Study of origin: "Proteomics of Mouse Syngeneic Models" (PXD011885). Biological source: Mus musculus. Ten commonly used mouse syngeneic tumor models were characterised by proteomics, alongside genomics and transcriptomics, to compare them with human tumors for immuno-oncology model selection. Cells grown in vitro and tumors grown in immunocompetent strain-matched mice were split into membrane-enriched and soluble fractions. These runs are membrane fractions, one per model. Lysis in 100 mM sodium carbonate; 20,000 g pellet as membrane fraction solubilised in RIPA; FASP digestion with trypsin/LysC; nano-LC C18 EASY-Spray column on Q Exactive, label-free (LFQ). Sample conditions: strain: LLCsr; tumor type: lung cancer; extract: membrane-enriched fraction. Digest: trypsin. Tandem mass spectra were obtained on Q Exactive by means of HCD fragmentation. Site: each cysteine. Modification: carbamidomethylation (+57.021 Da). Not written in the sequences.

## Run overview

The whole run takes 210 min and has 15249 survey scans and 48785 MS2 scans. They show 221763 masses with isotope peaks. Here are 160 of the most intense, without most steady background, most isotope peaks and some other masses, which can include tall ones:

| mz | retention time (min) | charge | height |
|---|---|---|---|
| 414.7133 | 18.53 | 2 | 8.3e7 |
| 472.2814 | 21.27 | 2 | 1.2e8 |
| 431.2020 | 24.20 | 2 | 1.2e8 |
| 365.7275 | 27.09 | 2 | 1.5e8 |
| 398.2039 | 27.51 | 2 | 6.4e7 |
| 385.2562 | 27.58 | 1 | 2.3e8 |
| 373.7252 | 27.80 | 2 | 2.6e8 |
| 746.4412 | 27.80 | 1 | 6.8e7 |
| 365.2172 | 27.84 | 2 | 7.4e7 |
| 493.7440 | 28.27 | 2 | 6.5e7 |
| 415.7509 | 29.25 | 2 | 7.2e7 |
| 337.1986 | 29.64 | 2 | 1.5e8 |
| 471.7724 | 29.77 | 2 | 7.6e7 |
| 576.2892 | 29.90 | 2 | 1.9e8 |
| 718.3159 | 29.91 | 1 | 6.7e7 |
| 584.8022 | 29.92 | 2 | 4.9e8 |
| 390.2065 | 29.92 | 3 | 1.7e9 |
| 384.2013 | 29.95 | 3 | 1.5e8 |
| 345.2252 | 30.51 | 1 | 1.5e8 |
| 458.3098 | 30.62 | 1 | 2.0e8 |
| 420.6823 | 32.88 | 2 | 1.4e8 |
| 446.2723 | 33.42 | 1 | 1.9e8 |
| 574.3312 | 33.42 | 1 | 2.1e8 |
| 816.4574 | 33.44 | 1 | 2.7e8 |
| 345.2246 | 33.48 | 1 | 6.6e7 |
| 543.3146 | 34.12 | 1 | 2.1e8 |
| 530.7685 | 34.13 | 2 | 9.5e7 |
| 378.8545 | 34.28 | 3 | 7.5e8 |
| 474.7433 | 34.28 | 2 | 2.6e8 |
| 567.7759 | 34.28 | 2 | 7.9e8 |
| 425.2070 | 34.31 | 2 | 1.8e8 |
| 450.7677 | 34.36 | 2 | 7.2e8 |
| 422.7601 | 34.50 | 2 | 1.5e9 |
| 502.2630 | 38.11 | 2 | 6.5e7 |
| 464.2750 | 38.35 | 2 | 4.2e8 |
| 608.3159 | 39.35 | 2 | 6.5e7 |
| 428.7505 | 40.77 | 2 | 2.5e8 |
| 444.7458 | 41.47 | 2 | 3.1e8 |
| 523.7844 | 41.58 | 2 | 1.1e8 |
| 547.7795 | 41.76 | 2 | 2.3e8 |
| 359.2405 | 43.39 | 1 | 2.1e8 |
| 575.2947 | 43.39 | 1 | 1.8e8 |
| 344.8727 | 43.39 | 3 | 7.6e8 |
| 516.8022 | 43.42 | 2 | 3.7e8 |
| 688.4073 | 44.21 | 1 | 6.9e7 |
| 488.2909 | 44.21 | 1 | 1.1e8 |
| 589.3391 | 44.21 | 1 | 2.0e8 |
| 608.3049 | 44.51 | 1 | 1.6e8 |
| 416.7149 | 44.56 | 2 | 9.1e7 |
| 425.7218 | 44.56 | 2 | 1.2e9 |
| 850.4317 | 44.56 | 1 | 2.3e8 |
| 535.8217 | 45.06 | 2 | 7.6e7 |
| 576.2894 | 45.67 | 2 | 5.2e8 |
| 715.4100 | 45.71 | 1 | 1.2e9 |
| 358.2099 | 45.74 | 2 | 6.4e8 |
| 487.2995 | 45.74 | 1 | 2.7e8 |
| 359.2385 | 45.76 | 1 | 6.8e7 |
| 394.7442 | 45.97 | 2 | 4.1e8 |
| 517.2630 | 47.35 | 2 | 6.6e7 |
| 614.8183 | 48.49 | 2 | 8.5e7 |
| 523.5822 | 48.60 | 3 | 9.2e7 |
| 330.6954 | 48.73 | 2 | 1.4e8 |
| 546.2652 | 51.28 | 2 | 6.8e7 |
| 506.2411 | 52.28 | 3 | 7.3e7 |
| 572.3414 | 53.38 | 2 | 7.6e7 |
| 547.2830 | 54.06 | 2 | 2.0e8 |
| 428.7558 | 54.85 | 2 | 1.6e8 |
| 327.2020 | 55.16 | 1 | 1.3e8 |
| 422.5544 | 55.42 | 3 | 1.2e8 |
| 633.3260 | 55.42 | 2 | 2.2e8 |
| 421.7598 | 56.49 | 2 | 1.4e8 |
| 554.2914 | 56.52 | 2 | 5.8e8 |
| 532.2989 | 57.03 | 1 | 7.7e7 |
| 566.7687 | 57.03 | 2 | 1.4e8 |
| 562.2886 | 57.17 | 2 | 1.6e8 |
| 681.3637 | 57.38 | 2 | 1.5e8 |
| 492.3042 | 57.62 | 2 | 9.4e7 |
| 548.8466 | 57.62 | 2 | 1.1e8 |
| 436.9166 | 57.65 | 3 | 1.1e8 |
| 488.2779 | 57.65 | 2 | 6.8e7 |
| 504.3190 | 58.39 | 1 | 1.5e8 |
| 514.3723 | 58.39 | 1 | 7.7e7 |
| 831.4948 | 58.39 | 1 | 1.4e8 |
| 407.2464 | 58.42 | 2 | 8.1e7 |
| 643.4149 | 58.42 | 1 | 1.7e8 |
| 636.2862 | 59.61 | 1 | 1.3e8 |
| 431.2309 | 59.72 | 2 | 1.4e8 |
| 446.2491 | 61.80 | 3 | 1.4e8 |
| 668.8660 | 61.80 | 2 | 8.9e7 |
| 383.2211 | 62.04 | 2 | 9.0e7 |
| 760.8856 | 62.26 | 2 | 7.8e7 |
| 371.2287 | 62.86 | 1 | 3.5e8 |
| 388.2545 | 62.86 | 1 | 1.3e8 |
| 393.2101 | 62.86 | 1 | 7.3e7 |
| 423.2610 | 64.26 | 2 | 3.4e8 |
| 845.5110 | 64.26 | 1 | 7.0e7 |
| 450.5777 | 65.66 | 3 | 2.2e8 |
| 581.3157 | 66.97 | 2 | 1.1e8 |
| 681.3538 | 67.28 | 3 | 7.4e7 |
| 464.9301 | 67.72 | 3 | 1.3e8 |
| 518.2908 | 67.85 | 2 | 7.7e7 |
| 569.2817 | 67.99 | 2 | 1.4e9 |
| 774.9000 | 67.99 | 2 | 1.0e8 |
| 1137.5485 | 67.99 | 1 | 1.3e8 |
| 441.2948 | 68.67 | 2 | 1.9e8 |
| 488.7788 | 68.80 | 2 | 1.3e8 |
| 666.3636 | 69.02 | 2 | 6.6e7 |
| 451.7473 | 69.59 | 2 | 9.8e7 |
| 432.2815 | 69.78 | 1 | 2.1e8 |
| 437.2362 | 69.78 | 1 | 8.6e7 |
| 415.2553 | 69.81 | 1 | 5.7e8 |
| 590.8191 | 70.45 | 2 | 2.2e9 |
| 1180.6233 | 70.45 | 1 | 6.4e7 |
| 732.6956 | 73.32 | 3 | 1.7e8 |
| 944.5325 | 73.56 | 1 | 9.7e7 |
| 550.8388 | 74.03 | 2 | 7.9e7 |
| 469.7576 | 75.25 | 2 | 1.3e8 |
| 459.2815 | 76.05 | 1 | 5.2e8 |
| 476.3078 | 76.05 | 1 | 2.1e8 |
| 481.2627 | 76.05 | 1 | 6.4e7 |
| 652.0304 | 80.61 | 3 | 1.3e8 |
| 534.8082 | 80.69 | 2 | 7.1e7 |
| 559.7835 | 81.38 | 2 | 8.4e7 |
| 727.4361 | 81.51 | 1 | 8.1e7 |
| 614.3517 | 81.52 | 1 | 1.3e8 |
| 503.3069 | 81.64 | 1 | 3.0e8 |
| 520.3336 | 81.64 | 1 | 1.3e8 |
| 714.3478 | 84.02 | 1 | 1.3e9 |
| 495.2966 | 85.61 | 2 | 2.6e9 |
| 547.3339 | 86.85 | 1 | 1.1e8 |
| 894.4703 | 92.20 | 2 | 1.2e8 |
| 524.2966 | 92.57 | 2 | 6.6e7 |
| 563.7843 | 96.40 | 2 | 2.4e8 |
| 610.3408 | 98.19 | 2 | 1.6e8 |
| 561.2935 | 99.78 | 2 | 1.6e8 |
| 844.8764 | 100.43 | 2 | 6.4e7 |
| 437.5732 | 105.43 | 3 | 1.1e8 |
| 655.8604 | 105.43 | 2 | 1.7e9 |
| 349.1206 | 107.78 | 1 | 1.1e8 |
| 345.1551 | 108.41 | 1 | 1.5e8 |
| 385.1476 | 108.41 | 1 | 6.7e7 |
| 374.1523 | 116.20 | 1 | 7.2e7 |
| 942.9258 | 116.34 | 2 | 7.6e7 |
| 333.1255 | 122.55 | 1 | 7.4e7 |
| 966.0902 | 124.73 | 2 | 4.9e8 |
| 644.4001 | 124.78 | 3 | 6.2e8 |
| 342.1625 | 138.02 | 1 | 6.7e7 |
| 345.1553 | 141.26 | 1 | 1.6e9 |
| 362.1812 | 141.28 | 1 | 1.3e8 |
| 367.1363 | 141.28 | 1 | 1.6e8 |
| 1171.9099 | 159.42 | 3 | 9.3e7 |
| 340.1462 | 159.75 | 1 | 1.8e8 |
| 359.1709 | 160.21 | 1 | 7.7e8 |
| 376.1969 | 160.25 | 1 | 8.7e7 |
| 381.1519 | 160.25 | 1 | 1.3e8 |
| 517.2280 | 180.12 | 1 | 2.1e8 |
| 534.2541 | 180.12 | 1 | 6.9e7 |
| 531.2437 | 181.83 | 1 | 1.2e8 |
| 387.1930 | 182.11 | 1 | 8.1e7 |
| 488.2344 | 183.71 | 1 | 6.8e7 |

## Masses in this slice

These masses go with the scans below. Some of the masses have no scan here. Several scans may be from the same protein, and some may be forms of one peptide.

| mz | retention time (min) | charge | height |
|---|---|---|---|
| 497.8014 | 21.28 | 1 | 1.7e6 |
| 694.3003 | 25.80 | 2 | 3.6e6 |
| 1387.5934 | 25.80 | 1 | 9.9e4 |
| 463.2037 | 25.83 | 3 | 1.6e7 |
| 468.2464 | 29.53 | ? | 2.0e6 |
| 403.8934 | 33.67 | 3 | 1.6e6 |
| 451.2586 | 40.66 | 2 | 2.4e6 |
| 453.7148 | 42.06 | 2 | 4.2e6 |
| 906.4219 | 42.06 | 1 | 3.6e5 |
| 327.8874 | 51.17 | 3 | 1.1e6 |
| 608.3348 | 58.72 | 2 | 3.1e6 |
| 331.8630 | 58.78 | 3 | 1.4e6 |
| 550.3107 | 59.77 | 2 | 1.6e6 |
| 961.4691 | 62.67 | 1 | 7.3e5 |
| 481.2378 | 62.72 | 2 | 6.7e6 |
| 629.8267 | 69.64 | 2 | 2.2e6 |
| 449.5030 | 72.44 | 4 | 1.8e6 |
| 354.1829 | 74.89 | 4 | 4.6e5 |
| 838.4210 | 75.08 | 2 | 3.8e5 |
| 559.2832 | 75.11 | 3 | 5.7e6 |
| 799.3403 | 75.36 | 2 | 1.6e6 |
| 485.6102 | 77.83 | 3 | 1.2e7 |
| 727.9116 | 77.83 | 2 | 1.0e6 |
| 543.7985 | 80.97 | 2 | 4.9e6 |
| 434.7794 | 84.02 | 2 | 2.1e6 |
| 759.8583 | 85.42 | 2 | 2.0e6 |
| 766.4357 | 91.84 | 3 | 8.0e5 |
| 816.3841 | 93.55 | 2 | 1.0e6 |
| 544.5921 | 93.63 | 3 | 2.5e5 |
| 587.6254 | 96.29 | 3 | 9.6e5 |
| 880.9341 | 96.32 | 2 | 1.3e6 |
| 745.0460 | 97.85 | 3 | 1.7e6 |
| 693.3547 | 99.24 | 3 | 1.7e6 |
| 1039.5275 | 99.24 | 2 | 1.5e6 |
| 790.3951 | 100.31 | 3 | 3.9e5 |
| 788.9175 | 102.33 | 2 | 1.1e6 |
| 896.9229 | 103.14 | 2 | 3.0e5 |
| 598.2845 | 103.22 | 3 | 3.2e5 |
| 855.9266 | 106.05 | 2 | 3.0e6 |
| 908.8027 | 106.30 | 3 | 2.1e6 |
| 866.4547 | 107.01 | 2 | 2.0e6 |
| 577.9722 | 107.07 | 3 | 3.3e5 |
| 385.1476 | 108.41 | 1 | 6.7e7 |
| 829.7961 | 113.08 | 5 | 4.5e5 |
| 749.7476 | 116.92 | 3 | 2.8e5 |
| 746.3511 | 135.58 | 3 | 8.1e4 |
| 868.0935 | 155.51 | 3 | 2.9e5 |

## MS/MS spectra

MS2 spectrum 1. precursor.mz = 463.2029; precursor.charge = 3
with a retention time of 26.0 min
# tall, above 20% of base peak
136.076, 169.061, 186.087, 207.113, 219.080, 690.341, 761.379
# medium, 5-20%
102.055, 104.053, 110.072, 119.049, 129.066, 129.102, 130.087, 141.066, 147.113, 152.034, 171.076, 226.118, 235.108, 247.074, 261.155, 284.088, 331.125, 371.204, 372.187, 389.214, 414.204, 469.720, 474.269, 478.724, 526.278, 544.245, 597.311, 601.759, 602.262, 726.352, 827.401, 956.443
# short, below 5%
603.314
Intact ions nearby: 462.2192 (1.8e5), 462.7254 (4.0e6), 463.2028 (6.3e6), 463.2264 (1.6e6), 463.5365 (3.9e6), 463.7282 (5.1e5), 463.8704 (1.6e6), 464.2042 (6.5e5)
Identified fragments:
mz,ion
147.113,y1 +K
261.155,y2 +N
389.214,y3 +Q
526.278,y4 +H
597.311,y5 +A
726.352,y6 +E
827.401,y7 +T
414.204,y7++
956.443,y8 +E
478.724,y8++
544.245,y9++ +M
601.759,y10++ +D
186.087,b2 +GQ
129.102,y1-H2O
130.087,y1-NH3
371.204,y3-H2O
372.187,y3-NH3
469.720,y8-H2O++
169.061,b2-NH3
284.088,b3-NH3
102.055,immonium E
104.053,immonium M
110.072,immonium H
602.262,y10++ isotope
Suggested sequence: GQDMETEAHQNK
Confidence in the match: 99%
Probably mixed in: YASENVNK/2 at m/z 462.73, with b2 235.108, y4 474.269, y5 603.314, y6 690.341, y7 761.379

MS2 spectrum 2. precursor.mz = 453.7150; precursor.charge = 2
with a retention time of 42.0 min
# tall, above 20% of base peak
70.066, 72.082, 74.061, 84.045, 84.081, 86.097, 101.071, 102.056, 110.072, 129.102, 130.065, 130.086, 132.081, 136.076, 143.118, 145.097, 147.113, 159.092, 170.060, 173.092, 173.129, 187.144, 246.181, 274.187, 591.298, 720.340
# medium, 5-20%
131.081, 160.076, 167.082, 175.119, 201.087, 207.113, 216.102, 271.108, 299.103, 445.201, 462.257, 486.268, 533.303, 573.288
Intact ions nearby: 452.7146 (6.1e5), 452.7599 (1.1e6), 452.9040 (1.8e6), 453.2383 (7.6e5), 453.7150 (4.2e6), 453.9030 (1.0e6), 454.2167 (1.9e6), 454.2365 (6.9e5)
Identified fragments:
mz,ion
147.113,y1 +K
246.181,y2 +V
462.257,y4 +SE
591.298,y5 +E
720.340,y6 +E
129.102,y1-H2O
130.086,y1-NH3
573.288,y5-H2O
445.201,parent-NH3++
72.082,immonium V
84.045,immonium E-H2O
84.081,immonium K-NH3
102.056,immonium E
159.092,immonium W
Suggested sequence: WEESEVK
Confidence in the match: 99%

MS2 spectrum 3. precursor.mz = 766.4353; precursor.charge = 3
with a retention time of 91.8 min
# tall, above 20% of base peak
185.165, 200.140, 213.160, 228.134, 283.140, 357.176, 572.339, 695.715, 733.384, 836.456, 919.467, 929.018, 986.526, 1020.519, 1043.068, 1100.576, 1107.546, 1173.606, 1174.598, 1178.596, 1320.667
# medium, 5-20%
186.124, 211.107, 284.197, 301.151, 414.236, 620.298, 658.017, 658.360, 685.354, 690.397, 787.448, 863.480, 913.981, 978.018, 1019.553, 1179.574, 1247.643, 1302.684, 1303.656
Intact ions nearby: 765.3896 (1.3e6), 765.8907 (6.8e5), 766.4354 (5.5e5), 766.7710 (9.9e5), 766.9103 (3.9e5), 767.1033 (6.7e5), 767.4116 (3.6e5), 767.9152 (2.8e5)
Identified fragments: -
Suggested sequence: unidentified

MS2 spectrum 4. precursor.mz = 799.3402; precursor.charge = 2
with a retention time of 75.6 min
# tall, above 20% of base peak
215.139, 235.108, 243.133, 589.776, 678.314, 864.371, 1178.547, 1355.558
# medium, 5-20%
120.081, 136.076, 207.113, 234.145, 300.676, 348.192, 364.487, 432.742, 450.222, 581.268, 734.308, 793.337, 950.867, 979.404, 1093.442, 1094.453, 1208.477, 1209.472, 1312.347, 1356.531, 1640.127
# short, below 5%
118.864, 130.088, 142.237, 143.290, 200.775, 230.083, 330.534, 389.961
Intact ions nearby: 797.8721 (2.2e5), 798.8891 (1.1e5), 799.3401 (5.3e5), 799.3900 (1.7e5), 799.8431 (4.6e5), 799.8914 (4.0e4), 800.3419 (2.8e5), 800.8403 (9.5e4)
Identified fragments:
mz,ion
234.145,y2 +SK
450.222,y4 +SE
581.268,y5 +M
678.314,y6 +P
793.337,y7 +D
864.371,y8 +A
979.404,y9 +D
1093.442,y10 +N
1208.477,y11 +D
1355.558,y12 +F
243.133,b2 +IE
734.308,b6
130.088,y1-NH3
215.139,a2
120.081,immonium F
1094.453,y10 isotope
1209.472,y11 isotope
Suggested sequence: IEFDNDADPMSESK
Confidence in the match: 99%

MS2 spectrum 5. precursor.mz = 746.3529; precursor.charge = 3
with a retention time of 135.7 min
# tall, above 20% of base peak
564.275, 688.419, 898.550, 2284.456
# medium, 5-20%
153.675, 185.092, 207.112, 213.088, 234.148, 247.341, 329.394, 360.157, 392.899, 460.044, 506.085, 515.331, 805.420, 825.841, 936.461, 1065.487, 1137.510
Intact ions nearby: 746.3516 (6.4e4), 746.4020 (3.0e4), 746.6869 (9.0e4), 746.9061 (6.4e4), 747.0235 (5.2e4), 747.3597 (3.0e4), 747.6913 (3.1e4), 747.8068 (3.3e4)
Identified fragments:
mz,ion
234.148,y2 +SK
564.275,y5 +CVA
805.420,y7 +LQ
936.461,y8 +M
1065.487,y9 +E
Suggested sequence: EADVTEGLDLEEMLQCVASK
Confidence in the match: 90%

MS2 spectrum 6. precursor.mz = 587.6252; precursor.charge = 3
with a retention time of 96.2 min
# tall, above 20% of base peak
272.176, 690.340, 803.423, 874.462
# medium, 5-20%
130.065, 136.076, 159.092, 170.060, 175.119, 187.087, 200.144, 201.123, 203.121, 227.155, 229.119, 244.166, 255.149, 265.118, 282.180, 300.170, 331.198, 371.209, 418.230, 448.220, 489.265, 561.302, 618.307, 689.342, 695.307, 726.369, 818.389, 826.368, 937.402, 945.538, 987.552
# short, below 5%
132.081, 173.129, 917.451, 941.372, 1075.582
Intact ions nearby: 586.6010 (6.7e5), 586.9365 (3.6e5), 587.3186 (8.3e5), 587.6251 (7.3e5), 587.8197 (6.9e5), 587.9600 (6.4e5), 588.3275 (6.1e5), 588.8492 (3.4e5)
Identified fragments:
mz,ion
244.166,y2 +PK
331.198,y3 +S
418.230,y4 +S
489.265,y5 +A
618.307,y6 +E
689.342,y7 +A
818.389,y8 +E
917.451,y9 +V
Suggested sequence: ASLGSLEGEVEAEASSPK
Confidence in the match: 90%
Probably mixed in: WIAIESLADR/2 at m/z 587.32, with y1 175.119, b2 300.170, b3 371.209, y5 561.302, y6 690.340, y7 803.423, y8 874.462, y9 987.552

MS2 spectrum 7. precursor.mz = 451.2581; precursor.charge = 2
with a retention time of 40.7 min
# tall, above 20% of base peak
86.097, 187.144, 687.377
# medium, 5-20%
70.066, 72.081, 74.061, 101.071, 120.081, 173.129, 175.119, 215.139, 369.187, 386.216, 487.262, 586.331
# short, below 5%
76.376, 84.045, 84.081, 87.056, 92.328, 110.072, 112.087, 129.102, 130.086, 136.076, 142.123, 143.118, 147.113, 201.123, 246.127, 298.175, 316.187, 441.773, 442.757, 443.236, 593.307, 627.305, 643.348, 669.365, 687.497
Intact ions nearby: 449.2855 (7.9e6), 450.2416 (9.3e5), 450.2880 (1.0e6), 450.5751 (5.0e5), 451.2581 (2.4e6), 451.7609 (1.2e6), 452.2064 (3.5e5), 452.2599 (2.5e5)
Identified fragments:
mz,ion
175.119,y1 +R
386.216,y3 +PN
487.262,y4 +T
586.331,y5 +V
687.377,y6 +T
215.139,b2 +TI
316.187,b3 +T
369.187,y3-NH3
669.365,y6-H2O
298.175,b3-H2O
74.061,a1
187.144,a2
173.129,TV-CO internal
201.123,TV internal
70.066,immonium P
72.081,immonium V
86.097,immonium L/I
87.056,immonium N
112.087,immonium R-NH3
Suggested sequence: TITVTPNR
Confidence in the match: 99%

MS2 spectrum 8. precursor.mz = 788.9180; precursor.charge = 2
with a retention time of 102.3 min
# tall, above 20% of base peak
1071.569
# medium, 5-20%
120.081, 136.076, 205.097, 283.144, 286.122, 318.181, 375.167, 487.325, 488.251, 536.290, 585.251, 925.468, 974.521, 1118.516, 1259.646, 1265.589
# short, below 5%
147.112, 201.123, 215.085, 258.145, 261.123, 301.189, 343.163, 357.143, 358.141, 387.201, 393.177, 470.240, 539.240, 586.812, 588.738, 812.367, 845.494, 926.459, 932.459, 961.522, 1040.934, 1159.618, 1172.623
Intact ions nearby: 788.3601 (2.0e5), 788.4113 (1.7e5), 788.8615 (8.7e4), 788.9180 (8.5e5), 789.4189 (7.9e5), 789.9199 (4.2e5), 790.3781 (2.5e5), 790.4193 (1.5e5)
Identified fragments:
mz,ion
147.112,y1 +K
487.325,y4 +INI
974.521,y9
1071.569,y10 +P
536.290,y10++
1172.623,y11 +T
586.812,y11++
1259.646,y12 +S
205.097,b2 +FG
318.181,b3 +I
387.201,b4-H2O
488.251,b5-H2O
201.123,IS internal
258.145,GIS internal
343.163,DIN internal
357.143,PGSD internal
585.251,PGSDLD internal
120.081,immonium F
Suggested sequence: FGISTPGSDLDINIK
Confidence in the match: 99%

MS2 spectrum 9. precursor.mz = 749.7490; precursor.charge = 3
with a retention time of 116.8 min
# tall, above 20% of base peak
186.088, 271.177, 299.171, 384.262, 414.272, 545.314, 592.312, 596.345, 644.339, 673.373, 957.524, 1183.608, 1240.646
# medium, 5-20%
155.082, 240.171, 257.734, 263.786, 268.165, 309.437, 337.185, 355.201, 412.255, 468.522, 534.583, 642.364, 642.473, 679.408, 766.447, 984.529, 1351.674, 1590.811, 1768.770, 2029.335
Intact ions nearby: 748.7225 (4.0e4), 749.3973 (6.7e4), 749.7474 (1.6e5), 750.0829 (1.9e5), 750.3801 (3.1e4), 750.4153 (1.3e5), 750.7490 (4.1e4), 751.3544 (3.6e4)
Identified fragments:
mz,ion
414.272,y4
545.314,y5 +M
673.373,y6 +Q
337.185,y6++
957.524,y9 +GNL
1183.608,y11 +PE
592.312,y11++
1240.646,y12 +G
299.171,b4
412.255,b5 +L
679.408,b8 +PGI
766.447,b9 +S
1351.674,y13-NH3
271.177,a4
384.262,a5
155.082,PG internal
186.088,QG internal
268.165,LPG internal
355.201,PGIS internal
596.345,PGISIQ internal
Suggested sequence: IGGALPGISIQGPEGNLQMPGIK
Confidence in the match: 90%

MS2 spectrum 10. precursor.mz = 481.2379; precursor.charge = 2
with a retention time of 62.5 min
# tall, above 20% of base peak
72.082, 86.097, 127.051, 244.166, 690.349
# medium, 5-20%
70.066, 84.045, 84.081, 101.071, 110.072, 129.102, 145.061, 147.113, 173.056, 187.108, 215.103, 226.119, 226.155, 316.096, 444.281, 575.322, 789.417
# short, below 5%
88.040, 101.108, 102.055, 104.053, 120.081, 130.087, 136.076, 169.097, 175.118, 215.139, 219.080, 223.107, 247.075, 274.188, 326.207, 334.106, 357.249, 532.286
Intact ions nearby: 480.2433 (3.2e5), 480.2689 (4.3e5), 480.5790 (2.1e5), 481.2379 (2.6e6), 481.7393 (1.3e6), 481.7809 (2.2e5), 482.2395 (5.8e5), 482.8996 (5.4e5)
Identified fragments:
mz,ion
147.113,y1 +K
244.166,y2 +P
357.249,y3 +L
444.281,y4 +S
575.322,y5 +M
690.349,y6 +D
789.417,y7 +V
173.056,b2 +GD
129.102,y1-H2O
130.087,y1-NH3
226.155,y2-H2O
145.061,a2
187.108,DV-CO internal
215.103,DV internal
219.080,MS internal
247.075,DM internal
316.096,DMS-H2O internal
334.106,DMS internal
70.066,immonium P
72.082,immonium V
84.081,immonium K-NH3
86.097,immonium L/I
88.040,immonium D
101.108,immonium K
104.053,immonium M
Suggested sequence: GDVDMSLPK
Confidence in the match: 99%

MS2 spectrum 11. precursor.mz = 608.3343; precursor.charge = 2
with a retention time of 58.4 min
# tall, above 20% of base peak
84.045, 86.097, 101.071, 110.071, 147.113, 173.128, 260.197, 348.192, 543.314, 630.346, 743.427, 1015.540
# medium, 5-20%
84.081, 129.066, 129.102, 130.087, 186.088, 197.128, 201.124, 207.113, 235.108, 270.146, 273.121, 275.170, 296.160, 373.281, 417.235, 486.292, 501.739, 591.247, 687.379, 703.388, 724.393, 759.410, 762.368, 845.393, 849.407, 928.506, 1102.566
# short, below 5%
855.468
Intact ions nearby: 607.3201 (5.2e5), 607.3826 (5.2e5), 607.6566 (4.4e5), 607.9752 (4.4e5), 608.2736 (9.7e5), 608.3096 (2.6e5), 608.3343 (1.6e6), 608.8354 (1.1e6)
Identified fragments:
mz,ion
147.113,y1 +K
260.197,y2 +I
486.292,y4 +PE
543.314,y5 +G
630.346,y6 +S
743.427,y7 +I
928.506,y9 +GQ
1015.540,y10 +S
1102.566,y11 +S
201.124,b2 +LS
129.102,y1-H2O
130.087,y1-NH3
270.146,b3-H2O
173.128,a2
186.088,GQ internal
273.121,SGQ internal
84.045,immonium E-H2O
84.081,immonium K-NH3
86.097,immonium L/I
101.071,immonium Q
Suggested sequence: LSSGQISGPEIK
Confidence in the match: 99%

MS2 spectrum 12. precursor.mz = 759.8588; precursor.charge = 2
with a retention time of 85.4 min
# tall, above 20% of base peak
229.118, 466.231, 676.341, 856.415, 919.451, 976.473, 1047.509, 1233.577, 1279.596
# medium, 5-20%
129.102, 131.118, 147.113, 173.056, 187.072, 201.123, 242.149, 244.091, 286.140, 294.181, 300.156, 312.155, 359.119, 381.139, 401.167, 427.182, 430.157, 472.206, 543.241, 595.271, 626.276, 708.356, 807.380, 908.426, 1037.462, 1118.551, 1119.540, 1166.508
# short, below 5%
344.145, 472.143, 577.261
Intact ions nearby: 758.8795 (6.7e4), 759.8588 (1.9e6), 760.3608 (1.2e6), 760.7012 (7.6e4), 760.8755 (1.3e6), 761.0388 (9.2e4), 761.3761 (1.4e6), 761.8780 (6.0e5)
Identified fragments:
mz,ion
147.113,y1 +K
294.181,y2 +F
466.231,y4 +GD
595.271,y5 +E
708.356,y6 +L
919.451,y8 +PN
976.473,y9 +G
1047.509,y10 +A
1118.551,y11 +A
1233.577,y12 +D
173.056,b2 +GD
286.140,b3 +L
401.167,b4 +D
472.206,b5 +A
543.241,b6 +A
129.102,y1-H2O
577.261,y5-H2O
187.072,DA internal
201.123,DL-CO internal
229.118,DL internal
300.156,LDA internal
344.145,DLD internal
626.276,PNLEGD internal
Suggested sequence: GDLDAAGPNLEGDFK
Confidence in the match: 99%

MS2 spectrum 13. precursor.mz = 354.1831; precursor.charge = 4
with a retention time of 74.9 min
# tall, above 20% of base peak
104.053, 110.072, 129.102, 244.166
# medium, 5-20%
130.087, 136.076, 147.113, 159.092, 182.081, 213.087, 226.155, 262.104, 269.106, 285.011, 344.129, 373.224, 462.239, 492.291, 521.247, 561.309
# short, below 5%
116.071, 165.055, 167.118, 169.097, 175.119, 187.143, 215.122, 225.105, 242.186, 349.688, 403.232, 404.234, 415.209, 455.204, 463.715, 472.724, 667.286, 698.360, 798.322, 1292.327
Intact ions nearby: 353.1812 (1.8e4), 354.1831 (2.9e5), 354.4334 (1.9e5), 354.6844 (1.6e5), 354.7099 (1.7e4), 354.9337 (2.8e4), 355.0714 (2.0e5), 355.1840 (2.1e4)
Identified fragments:
mz,ion
147.113,y1 +K
244.166,y2 +P
462.239,y4 +SM
561.309,y5 +V
698.360,y6 +H
349.688,y6++
415.209,y7++ +M
472.724,y8++ +D
521.247,y9++ +P
242.186,b2 +LK
373.224,b3 +M
129.102,y1-H2O
130.087,y1-NH3
226.155,y2-H2O
463.715,y8-H2O++
213.087,PD internal
269.106,MH internal
344.129,MPD internal
455.204,MHVS internal
667.286,PDMHVS internal
104.053,immonium M
110.072,immonium H
Suggested sequence: LKMPDMHVSMPK
Confidence in the match: 99%

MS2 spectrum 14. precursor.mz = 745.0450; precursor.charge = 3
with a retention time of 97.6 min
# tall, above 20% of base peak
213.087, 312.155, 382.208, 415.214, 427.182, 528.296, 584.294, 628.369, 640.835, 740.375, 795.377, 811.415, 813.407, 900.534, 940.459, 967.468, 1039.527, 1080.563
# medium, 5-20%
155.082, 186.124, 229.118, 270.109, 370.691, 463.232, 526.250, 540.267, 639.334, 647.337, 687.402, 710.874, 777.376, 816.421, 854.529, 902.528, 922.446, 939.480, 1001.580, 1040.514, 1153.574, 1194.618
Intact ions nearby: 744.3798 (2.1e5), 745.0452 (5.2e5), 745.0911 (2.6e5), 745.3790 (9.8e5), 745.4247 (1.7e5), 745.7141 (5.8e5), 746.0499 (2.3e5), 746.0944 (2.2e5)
Identified fragments:
mz,ion
415.214,y3 +HMK
528.296,y4 +I
740.375,y6 +PD
370.691,y6++
811.415,y7 +A
940.459,y8 +E
1039.527,y9 +V
1153.574,y10 +N
710.874,y13++ +PGI
312.155,b3 +VPD
526.250,b5 +VD
639.334,b6 +I
813.407,b8 +SS
967.468,b10 +PG
1080.563,b11 +I
1194.618,b12 +N
922.446,y8-H2O
795.377,b8-H2O
939.480,a10
155.082,PG internal
213.087,PD internal
229.118,DI internal
382.208,PGIN internal
427.182,PDVD internal
463.232,PDIH internal
540.267,PDVDI internal
Suggested sequence: VPDVDISSPGINVEAPDIHMK
Confidence in the match: 99%

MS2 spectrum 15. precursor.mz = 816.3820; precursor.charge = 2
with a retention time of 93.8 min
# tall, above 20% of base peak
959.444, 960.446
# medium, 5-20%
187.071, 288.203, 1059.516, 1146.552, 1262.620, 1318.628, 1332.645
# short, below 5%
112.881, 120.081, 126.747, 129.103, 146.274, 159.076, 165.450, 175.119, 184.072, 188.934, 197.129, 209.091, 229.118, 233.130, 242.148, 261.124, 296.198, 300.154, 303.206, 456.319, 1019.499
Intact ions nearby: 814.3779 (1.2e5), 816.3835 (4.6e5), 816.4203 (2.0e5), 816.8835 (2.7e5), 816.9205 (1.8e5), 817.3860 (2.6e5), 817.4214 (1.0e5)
Identified fragments:
mz,ion
175.119,y1 +R
288.203,y2 +L
960.446,y8
1059.516,y9 +V
1146.552,y10 +S
187.071,b2 +GE
300.154,b3 +I
159.076,a2
197.129,VP internal
229.118,ID internal
Suggested sequence: GEIDASVPEMEADLR
Confidence in the match: 99%

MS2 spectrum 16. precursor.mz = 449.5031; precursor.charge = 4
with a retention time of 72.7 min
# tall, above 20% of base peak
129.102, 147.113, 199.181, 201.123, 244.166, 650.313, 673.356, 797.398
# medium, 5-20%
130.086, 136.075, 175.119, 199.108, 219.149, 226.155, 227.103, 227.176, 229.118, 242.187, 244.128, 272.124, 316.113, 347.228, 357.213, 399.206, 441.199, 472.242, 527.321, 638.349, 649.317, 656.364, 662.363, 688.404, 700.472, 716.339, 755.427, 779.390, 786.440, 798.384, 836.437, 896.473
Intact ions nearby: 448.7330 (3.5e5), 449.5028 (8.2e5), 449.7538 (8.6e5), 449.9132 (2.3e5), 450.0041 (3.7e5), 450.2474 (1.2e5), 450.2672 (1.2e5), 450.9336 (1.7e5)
Identified fragments:
mz,ion
147.113,y1 +K
244.166,y2 +P
229.118,b2 +VE
656.364,b6
755.427,b7 +V
129.102,y1-H2O
130.086,y1-NH3
226.155,y2-H2O
638.349,b6-H2O
201.123,a2
316.113,EGE internal
357.213,DIK internal
441.199,PEVD internal
472.242,DIKD internal
Suggested sequence: VEGEIKVPEVDIKDPK
Confidence in the match: 90%

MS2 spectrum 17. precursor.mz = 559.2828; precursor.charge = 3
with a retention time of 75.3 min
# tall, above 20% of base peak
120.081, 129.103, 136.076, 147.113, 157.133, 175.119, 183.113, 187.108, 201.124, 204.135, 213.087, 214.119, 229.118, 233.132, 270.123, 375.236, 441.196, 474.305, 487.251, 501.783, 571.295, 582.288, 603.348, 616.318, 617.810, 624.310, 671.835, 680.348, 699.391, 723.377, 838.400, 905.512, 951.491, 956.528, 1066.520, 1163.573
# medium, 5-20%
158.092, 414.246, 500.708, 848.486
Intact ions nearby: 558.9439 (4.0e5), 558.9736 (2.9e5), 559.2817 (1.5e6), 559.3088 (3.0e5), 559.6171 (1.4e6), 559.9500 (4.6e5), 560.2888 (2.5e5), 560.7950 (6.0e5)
Identified fragments:
mz,ion
147.113,y1 +K
204.135,y2 +G
487.251,y5 +GPE
624.310,y6 +H
723.377,y7 +V
838.400,y8 +D
951.491,y9 +I
1066.520,y10 +D
1163.573,y11 +P
582.288,y11++
617.810,y12++ +A
229.118,b2 +LD
129.103,y1-H2O
187.108,y2-NH3
201.124,a2
213.087,PD internal
214.119,VN internal
441.196,PDID internal
Suggested sequence: LDVNAPDIDVHGPEGK
Confidence in the match: 99%

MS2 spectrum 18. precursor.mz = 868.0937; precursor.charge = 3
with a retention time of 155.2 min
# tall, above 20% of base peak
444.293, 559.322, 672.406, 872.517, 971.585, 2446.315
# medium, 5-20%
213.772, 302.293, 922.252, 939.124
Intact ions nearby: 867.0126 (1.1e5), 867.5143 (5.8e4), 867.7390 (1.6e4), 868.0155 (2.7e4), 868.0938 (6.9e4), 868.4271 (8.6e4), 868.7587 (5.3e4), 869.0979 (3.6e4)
Identified fragments:
mz,ion
444.293,y4
559.322,y5 +D
672.406,y6 +I
872.517,y8 +SI
971.585,y9 +V
Suggested sequence: EEGSEQAPVMSEDELVSIIDGVLR
Confidence in the match: 60%

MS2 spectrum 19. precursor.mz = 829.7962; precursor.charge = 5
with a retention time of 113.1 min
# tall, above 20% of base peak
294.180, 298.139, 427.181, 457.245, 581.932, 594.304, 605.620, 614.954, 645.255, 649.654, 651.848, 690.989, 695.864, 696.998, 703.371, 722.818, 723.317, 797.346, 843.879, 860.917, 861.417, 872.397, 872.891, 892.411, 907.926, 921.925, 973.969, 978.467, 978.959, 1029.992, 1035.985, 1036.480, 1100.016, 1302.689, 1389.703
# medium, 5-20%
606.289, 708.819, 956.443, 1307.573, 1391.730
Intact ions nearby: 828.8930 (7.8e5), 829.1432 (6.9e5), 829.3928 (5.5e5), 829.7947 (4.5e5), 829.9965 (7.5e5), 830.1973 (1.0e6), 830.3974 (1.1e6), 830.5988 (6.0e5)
Identified fragments:
mz,ion
294.180,y2 +FK
457.245,y3 +Y
594.304,y4 +H
1302.689,y10
651.848,y10++
1389.703,y11 +S
860.917,y14++ +AEM
973.969,y16++ +PE
649.654,y16+++
797.346,b7
1307.573,b11
722.818,b12++ +H
843.879,b14++ +LE
872.397,b15++ +G
581.932,b15+++
921.925,b16++ +V
614.954,b16+++
978.467,b17++ +I
1035.985,b18++ +D
690.989,b18+++
1100.016,b19++ +Q
298.139,PEA internal
427.181,PEAE internal
645.255,PEAEMS internal
723.317,b12++ isotope
861.417,y14++ isotope
872.891,b15++ isotope
1036.480,b18++ isotope
Suggested sequence: STVHDQEHIMEHLEGVIDQPEAEMSPQELQLHYFK
Confidence in the match: 90%

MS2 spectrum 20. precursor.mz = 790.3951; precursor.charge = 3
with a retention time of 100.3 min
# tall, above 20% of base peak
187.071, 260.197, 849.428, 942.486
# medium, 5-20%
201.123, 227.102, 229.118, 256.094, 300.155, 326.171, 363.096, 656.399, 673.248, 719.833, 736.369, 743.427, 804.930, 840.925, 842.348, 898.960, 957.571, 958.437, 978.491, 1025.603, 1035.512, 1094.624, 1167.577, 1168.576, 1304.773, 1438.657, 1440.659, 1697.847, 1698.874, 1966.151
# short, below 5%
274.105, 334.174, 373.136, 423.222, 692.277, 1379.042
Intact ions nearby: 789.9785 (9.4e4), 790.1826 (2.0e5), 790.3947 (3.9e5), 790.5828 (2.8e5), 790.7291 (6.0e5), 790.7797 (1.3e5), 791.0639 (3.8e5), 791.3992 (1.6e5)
Against scan 15, the neutral mass is about 737.41 Da heavier. Shared peaks include scan 15's b2 and b3. Shifted by that mass: that scan's y2 to 1025.603 (y9 here), y8 to 1697.847 (y15 here).
Identified fragments:
mz,ion
260.197,y2 +IK
1025.603,y9
1697.847,y15
849.428,y15++
898.960,y16++ +V
942.486,y17++ +S
1035.512,y19++ +DA
187.071,b2 +GE
300.155,b3 +I
840.925,y15-NH3++
201.123,ID-CO internal
227.102,PE internal
229.118,ID internal
256.094,DAS-H2O internal
274.105,DAS internal
326.171,VPE internal
673.248,PEMEAD internal
Suggested sequence: GEIDASVPEMEADLRGPQVDIK
Confidence in the match: 90%
Probably mixed in: CSDAAGYPHATHDLEGPPLDAYSIQGQHTISPLDLAK/5 at m/z 789.98, with b3 363.096, y6 656.399, y7 743.427, y10 1094.624

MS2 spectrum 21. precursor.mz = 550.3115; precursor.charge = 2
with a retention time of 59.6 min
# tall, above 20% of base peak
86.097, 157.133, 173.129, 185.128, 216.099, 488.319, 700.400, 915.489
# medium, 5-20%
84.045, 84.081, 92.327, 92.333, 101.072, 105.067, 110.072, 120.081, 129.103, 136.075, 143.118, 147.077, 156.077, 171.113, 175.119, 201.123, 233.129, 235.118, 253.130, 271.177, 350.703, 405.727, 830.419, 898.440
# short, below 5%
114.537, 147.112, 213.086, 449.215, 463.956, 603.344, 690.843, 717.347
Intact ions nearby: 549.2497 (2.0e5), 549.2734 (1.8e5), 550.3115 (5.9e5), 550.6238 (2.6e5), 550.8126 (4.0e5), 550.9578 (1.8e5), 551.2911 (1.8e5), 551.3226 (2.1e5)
Identified fragments:
mz,ion
175.119,y1 +R
488.319,y4 +TVL
603.344,y5 +D
700.400,y6 +P
350.703,y6++
915.489,y8 +SQ
185.128,b2 +AL
271.177,y2-NH3
405.727,y7-H2O++
157.133,a2
173.129,LS-CO internal
201.123,LS internal
213.086,PD internal
216.099,SQ internal
84.045,immonium Q-NH3
86.097,immonium L/I
101.072,immonium Q
Suggested sequence: ALSQPDTVLR
Confidence in the match: 99%

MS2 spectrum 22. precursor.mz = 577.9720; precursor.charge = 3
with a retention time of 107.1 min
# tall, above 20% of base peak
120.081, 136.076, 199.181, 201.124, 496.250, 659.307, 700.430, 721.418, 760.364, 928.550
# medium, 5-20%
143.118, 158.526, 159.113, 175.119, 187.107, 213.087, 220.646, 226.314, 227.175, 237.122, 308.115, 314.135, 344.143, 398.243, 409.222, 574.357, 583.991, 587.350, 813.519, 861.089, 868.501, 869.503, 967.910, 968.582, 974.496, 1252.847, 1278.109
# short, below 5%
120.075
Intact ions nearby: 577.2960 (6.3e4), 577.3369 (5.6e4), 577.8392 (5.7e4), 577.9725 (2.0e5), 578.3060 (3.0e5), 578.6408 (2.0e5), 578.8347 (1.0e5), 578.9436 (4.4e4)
Identified fragments:
mz,ion
175.119,y1 +R
409.222,y3 +AY
496.250,y4 +S
659.307,y5 +Y
760.364,y6 +T
974.496,y8 +TL
227.175,b2 +LI
199.181,a2
213.087,PD internal
314.135,PDT internal
120.081,immonium F
136.076,immonium Y
Suggested sequence: LIATFPDTLTYSAYR
Confidence in the match: 99%

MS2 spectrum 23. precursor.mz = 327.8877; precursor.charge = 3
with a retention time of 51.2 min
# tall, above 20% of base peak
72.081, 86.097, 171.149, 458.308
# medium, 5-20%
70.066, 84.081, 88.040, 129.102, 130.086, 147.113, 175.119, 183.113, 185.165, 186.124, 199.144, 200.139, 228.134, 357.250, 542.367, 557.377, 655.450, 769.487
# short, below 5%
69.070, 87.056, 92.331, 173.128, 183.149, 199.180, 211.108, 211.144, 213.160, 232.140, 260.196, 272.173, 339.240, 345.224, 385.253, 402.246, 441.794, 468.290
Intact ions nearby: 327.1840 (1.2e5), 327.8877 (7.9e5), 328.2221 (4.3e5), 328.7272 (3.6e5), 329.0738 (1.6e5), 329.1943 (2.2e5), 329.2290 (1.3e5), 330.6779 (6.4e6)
Identified fragments:
mz,ion
147.113,y1 +K
260.196,y2 +L
357.250,y3 +P
542.367,y5 +GK
655.450,y6 +L
769.487,y7 +N
385.253,y7++
441.794,y8++ +I
213.160,b2 +VI
129.102,y1-H2O
130.086,y1-NH3
339.240,y3-H2O
185.165,a2
183.149,PL-CO internal
186.124,GK internal
200.139,IN-CO internal
211.144,PL internal
228.134,IN internal
70.066,immonium P
72.081,immonium V
84.081,immonium K-NH3
86.097,immonium L/I
87.056,immonium N
Suggested sequence: VINLGKPLK
Confidence in the match: 99%

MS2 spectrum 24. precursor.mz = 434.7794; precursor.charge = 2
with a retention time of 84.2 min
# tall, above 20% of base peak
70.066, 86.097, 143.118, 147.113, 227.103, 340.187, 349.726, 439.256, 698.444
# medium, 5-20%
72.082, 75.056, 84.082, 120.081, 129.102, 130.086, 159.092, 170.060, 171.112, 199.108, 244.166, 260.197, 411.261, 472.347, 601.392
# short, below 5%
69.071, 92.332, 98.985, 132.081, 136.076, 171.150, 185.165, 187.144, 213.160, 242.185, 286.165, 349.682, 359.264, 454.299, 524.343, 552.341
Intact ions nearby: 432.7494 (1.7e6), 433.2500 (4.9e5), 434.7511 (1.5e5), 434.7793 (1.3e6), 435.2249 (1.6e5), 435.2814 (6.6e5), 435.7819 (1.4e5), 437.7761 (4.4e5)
Identified fragments:
mz,ion
147.113,y1 +K
260.197,y2 +L
359.264,y3 +V
472.347,y4 +L
601.392,y5 +E
698.444,y6 +P
349.726,y6++
171.112,b2 +GI
129.102,y1-H2O
130.086,y1-NH3
242.185,y2-H2O
143.118,a2
185.165,LV-CO internal
199.108,PE-CO internal
213.160,LV internal
227.103,PE internal
340.187,IPE internal
439.256,PELV internal
552.341,PELVL internal
70.066,immonium P
72.082,immonium V
84.082,immonium K-NH3
86.097,immonium L/I
Suggested sequence: GIPELVLK
Confidence in the match: 99%

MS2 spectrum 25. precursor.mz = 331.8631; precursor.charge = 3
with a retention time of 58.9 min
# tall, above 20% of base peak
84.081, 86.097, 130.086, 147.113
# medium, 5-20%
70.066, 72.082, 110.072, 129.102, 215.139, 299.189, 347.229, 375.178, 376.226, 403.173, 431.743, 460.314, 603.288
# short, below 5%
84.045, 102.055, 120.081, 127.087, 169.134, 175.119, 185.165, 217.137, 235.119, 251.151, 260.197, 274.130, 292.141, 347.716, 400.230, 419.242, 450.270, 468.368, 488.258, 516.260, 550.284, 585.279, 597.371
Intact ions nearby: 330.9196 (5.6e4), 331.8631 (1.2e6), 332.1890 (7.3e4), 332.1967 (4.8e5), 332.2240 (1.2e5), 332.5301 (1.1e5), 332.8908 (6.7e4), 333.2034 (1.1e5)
Identified fragments:
mz,ion
147.113,y1 +K
260.197,y2 +L
347.229,y3 +S
460.314,y4 +L
597.371,y5 +H
299.189,y5++
347.716,y6++ +P
376.226,y7++ +G
129.102,y1-H2O
130.086,y1-NH3
431.743,y8-H2O++
516.260,b5-H2O
215.139,a2
235.119,PH internal
251.151,HL internal
292.141,GPH internal
70.066,immonium P
84.045,immonium E-H2O
84.081,immonium K-NH3
86.097,immonium L/I
102.055,immonium E
110.072,immonium H
Suggested sequence: LEGPHLSLK
Confidence in the match: 99%

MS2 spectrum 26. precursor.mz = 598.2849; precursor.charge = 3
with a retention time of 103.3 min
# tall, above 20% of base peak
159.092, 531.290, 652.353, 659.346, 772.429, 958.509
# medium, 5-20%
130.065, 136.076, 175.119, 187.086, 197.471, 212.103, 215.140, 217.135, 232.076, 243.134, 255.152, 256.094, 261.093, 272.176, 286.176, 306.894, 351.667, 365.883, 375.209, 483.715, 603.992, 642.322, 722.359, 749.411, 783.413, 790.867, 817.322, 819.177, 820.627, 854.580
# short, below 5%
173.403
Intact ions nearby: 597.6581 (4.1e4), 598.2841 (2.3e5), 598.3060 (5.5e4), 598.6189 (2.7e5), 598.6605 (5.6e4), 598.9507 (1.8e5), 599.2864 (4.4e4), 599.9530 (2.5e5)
Identified fragments:
mz,ion
175.119,y1 +R
531.290,y4 +ENI
659.346,y5 +Q
772.429,y6 +L
958.509,y7 +W
232.076,b2 +AC
642.322,y5-NH3
817.322,b7-H2O
215.140,TL internal
159.092,immonium W
Suggested sequence: ACMEETLWLQENIR
Confidence in the match: 90%

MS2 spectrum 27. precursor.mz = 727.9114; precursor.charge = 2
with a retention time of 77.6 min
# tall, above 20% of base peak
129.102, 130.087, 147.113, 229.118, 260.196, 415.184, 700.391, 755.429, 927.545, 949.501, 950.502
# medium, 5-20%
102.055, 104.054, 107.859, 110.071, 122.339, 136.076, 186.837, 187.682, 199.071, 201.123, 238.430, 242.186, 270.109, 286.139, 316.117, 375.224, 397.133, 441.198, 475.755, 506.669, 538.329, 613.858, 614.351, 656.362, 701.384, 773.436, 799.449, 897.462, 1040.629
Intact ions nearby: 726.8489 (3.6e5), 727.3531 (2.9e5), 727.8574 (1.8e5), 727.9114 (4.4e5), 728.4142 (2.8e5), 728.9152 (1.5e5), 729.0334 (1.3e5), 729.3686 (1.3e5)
Compared with scan 16, this peptide measures about 340.18 Da lighter. Recurring here: scan 16's b2, b6, b7 and y1.
Identified fragments:
mz,ion
147.113,y1 +K
260.196,y2 +I
375.224,y3 +D
700.391,y6 +PEV
799.449,y7 +V
927.545,y8 +K
1040.629,y9 +I
613.858,y11++ +GE
229.118,b2 +VE
286.139,b3 +G
415.184,b4 +E
656.362,b6 +IK
755.429,b7 +V
129.102,y1-H2O
130.087,y1-NH3
242.186,y2-H2O
201.123,a2
441.198,PEVD internal
102.055,immonium E
Suggested sequence: VEGEIKVPEVDIK
Confidence in the match: 99%

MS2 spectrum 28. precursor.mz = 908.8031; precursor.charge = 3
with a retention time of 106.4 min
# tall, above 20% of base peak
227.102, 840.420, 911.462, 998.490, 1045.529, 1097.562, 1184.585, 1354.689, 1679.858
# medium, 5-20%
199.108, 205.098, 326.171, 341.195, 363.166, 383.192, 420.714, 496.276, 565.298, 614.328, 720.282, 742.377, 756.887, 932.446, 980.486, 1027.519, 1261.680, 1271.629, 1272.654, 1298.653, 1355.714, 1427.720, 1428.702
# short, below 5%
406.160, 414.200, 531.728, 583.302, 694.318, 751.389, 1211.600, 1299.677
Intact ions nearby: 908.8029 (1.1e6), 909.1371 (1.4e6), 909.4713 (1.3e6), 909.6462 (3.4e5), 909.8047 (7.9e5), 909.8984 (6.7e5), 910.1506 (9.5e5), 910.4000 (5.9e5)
Identified fragments:
mz,ion
341.195,y3 +GHK
614.328,y6 +SSV
840.420,y8 +PE
420.714,y8++
911.462,y9 +A
998.490,y10 +S
1097.562,y11 +V
1184.585,y12 +S
1354.689,y14 +GL
1679.858,y17 +PEV
205.098,b2 +FG
932.446,b10
1045.529,b11 +I
1271.629,b13 +PE
1427.720,b15 +VG
980.486,y10-H2O
1027.519,b11-H2O
199.108,PE-CO internal
227.102,PE internal
326.171,PEV internal
383.192,PEVG internal
414.200,LDGQ internal
496.276,PEVGL internal
Suggested sequence: FGVSAGLDGQIPEVGLSVSAPESSVGHK
Confidence in the match: 90%

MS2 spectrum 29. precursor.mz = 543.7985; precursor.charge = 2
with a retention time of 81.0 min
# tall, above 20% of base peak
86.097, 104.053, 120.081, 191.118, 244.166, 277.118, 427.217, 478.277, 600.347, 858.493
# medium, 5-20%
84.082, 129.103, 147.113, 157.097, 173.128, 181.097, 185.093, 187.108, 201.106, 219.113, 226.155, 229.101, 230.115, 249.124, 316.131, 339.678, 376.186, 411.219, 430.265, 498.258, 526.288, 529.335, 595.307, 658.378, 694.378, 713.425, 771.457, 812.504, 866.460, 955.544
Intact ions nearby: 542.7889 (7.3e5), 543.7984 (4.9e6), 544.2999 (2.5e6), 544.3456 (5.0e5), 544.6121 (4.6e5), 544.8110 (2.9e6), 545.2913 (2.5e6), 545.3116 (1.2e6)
Identified fragments:
mz,ion
147.113,y1 +K
244.166,y2 +P
430.265,y4 +SV
529.335,y5 +V
658.378,y6 +E
771.457,y7 +L
858.493,y8 +S
955.544,y9 +P
478.277,y9++
229.101,b2 +MP
316.131,b3 +S
129.103,y1-H2O
226.155,y2-H2O
201.106,a2
157.097,PS-CO internal
185.093,PS internal
187.108,VS internal
427.217,PSLE internal
526.288,PSLEV internal
84.082,immonium K-NH3
86.097,immonium L/I
104.053,immonium M
Suggested sequence: MPSLEVSVPK
Confidence in the match: 99%

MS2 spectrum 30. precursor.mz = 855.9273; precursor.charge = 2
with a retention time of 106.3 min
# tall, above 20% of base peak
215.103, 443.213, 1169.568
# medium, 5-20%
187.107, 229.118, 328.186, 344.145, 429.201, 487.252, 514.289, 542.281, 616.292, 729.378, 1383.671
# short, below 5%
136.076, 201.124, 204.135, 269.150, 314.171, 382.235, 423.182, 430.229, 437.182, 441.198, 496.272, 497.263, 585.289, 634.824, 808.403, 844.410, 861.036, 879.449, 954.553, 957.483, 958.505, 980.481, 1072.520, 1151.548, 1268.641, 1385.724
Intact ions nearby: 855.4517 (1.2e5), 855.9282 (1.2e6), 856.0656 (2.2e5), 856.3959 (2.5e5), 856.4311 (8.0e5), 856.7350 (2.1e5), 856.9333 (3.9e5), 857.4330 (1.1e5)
Identified fragments:
mz,ion
204.135,y2 +GK
430.229,y4 +PE
487.252,y5 +G
616.292,y6 +E
729.378,y7 +I
844.410,y8 +D
957.483,y9 +L
1072.520,y10 +D
1169.568,y11 +P
585.289,y11++
1268.641,y12 +V
634.824,y12++
1383.671,y13 +D
215.103,b2 +VD
328.186,b3 +I
443.213,b4 +D
542.281,b5 +V
1151.548,y11-H2O
187.107,a2
514.289,a5
201.124,DI-CO internal
229.118,DI internal
344.145,DID internal
441.198,PDLD internal
Suggested sequence: VDIDVPDLDIEGPEGK
Confidence in the match: 99%

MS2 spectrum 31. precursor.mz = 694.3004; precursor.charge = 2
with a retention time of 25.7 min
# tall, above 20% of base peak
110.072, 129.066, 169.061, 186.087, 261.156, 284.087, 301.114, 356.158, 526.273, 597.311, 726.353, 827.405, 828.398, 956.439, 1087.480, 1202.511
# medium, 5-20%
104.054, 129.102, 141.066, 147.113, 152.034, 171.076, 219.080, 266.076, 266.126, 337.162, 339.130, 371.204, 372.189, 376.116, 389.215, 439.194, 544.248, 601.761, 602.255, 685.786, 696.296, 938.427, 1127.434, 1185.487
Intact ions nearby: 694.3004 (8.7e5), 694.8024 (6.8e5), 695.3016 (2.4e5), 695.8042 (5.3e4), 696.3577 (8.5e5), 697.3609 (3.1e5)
Same neutral mass as scan 1, at another charge and at about the same time. Recurring here: that scan's y3, y4, y5, y6, y7, y8, y9++ and y10++.
Identified fragments:
mz,ion
147.113,y1 +K
261.156,y2 +N
389.215,y3 +Q
526.273,y4 +H
597.311,y5 +A
726.353,y6 +E
827.405,y7 +T
956.439,y8 +E
1087.480,y9 +M
544.248,y9++
1202.511,y10 +D
601.761,y10++
186.087,b2 +GQ
301.114,b3 +D
1127.434,b10
129.102,y1-H2O
371.204,y3-H2O
372.189,y3-NH3
938.427,y8-H2O
1185.487,y10-NH3
169.061,b2-NH3
284.087,b3-NH3
685.786,parent-NH3++
266.126,HQ internal
337.162,AHQ internal
376.116,DME internal
439.194,TEAH internal
104.054,immonium M
110.072,immonium H
Suggested sequence: GQDMETEAHQNK
Confidence in the match: 99%

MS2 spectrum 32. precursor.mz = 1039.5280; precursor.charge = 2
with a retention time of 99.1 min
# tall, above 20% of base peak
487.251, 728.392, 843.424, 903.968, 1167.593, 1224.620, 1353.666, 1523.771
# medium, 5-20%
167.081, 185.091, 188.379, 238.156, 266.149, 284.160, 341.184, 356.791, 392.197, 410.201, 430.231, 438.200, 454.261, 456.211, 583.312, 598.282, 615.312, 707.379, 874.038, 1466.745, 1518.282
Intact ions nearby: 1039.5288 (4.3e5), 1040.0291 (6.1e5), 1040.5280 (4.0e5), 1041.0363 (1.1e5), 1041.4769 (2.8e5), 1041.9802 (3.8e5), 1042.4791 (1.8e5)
Identified fragments:
mz,ion
430.231,y4
487.251,y5 +G
615.312,y6 +Q
728.392,y7 +L
843.424,y8 +D
1167.593,y11 +PNI
1224.620,y12 +G
1353.666,y13 +E
1466.745,y14 +L
1523.771,y15 +G
903.968,y18++ +PSV
456.211,b5
598.282,y6-NH3
438.200,b5-H2O
707.379,b8-H2O
167.081,PS-H2O internal
185.091,PS internal
266.149,VPS-H2O internal
284.160,VPS internal
341.184,PSVG internal
583.312,PSVGLE internal
Suggested sequence: GDVPSVGLEGPNIDLQGPEGK
Confidence in the match: 99%

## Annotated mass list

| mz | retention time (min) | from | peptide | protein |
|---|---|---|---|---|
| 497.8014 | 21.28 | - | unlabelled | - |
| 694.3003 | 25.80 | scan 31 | GQDMETEAHQNK | Tmed2 |
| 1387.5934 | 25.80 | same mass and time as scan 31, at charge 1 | GQDMETEAHQNK | Tmed2 |
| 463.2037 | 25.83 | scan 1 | GQDMETEAHQNK | Tmed2 |
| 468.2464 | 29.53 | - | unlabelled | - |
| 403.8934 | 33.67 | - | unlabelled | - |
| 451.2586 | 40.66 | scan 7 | TITVTPNR | Itga6 |
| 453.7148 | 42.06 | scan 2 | WEESEVK | Ahnak |
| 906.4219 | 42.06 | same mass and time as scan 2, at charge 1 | WEESEVK | Ahnak |
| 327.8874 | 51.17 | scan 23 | VINLGKPLK | Itga6 |
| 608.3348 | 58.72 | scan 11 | LSSGQISGPEIK | Ahnak |
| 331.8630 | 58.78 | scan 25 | LEGPHLSLK | Ahnak |
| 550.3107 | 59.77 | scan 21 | ALSQPDTVLR | Rnh1 |
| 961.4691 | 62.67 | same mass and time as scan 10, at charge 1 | GDVDMSLPK | Ahnak |
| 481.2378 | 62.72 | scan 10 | GDVDMSLPK | Ahnak |
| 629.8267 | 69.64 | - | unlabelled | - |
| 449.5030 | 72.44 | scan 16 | VEGEIKVPEVDIKDPK | Ahnak |
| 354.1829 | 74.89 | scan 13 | LKMPDMHVSMPK | Ahnak |
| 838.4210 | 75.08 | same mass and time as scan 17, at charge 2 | LDVNAPDIDVHGPEGK | Ahnak |
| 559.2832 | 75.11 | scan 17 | LDVNAPDIDVHGPEGK | Ahnak |
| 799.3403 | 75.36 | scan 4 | IEFDNDADPMSESK | Itga6 |
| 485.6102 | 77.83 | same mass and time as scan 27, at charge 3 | VEGEIKVPEVDIK | Ahnak |
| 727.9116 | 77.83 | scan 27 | VEGEIKVPEVDIK | Ahnak |
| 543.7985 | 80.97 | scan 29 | MPSLEVSVPK | Ahnak |
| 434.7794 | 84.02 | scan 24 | GIPELVLK | Itga6 |
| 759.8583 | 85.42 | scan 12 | GDLDAAGPNLEGDFK | Ahnak |
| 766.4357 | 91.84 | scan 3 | unlabelled | - |
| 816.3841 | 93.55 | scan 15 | GEIDASVPEMEADLR | Ahnak |
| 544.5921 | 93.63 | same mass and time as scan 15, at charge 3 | GEIDASVPEMEADLR | Ahnak |
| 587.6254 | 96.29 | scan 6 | ASLGSLEGEVEAEASSPK | Ahnak |
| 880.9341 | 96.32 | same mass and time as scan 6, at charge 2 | ASLGSLEGEVEAEASSPK | Ahnak |
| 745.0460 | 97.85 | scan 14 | VPDVDISSPGINVEAPDIHMK | Ahnak |
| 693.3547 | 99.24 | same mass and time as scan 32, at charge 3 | GDVPSVGLEGPNIDLQGPEGK | Ahnak |
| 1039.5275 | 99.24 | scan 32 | GDVPSVGLEGPNIDLQGPEGK | Ahnak |
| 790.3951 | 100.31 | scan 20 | GEIDASVPEMEADLRGPQVDIK | Ahnak |
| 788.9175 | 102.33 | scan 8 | FGISTPGSDLDINIK | Ahnak |
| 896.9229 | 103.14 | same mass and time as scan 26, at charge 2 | ACMEETLWLQENIR | Itga6 |
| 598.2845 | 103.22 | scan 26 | ACMEETLWLQENIR | Itga6 |
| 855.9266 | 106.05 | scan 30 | VDIDVPDLDIEGPEGK | Ahnak |
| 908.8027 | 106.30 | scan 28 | FGVSAGLDGQIPEVGLSVSAPESSVGHK | Ahnak |
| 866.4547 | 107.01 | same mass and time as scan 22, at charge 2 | LIATFPDTLTYSAYR | Itga6 |
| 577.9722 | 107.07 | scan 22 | LIATFPDTLTYSAYR | Itga6 |
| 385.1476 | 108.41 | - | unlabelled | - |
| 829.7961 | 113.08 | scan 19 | STVHDQEHIMEHLEGVIDQPEAEMSPQELQLHYFK | Mcfd2 |
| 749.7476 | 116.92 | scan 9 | IGGALPGISIQGPEGNLQMPGIK | Ahnak |
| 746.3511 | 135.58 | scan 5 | EADVTEGLDLEEMLQCVASK | Shcbp1 |
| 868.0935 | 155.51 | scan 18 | EEGSEQAPVMSEDELVSIIDGVLR (uncertain) | Mcfd2, if the peptide is right |

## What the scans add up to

- Scans 2, 6, 8, 9, 10, 11, 12, 13, 14, 15, 16, 17, 20, 25, 27, 28, 29, 30 and 32: 19 peptides of AHNAK nucleoprotein (Ahnak, E9Q616). These scans cover residues 316-343, 1860-1875, 1909-1930, 2590-2602, 2835-2843, 2988-3003, 3009-3020, 3159-3173, 3552-3567, 4684-4693, 4899-4919, 4990-5010, 5053-5061, 5191-5205, 5256-5278, 5286-5297, 5473-5479 and 5521-5538 of its 5656 residues.
- Scans 4, 7, 22, 23, 24 and 26: 6 peptides of Integrin alpha-6 (Itga6, Q61739). These scans cover residues 97-110, 473-480, 561-574, 660-667, 700-714 and 836-844 of its 1091 residues.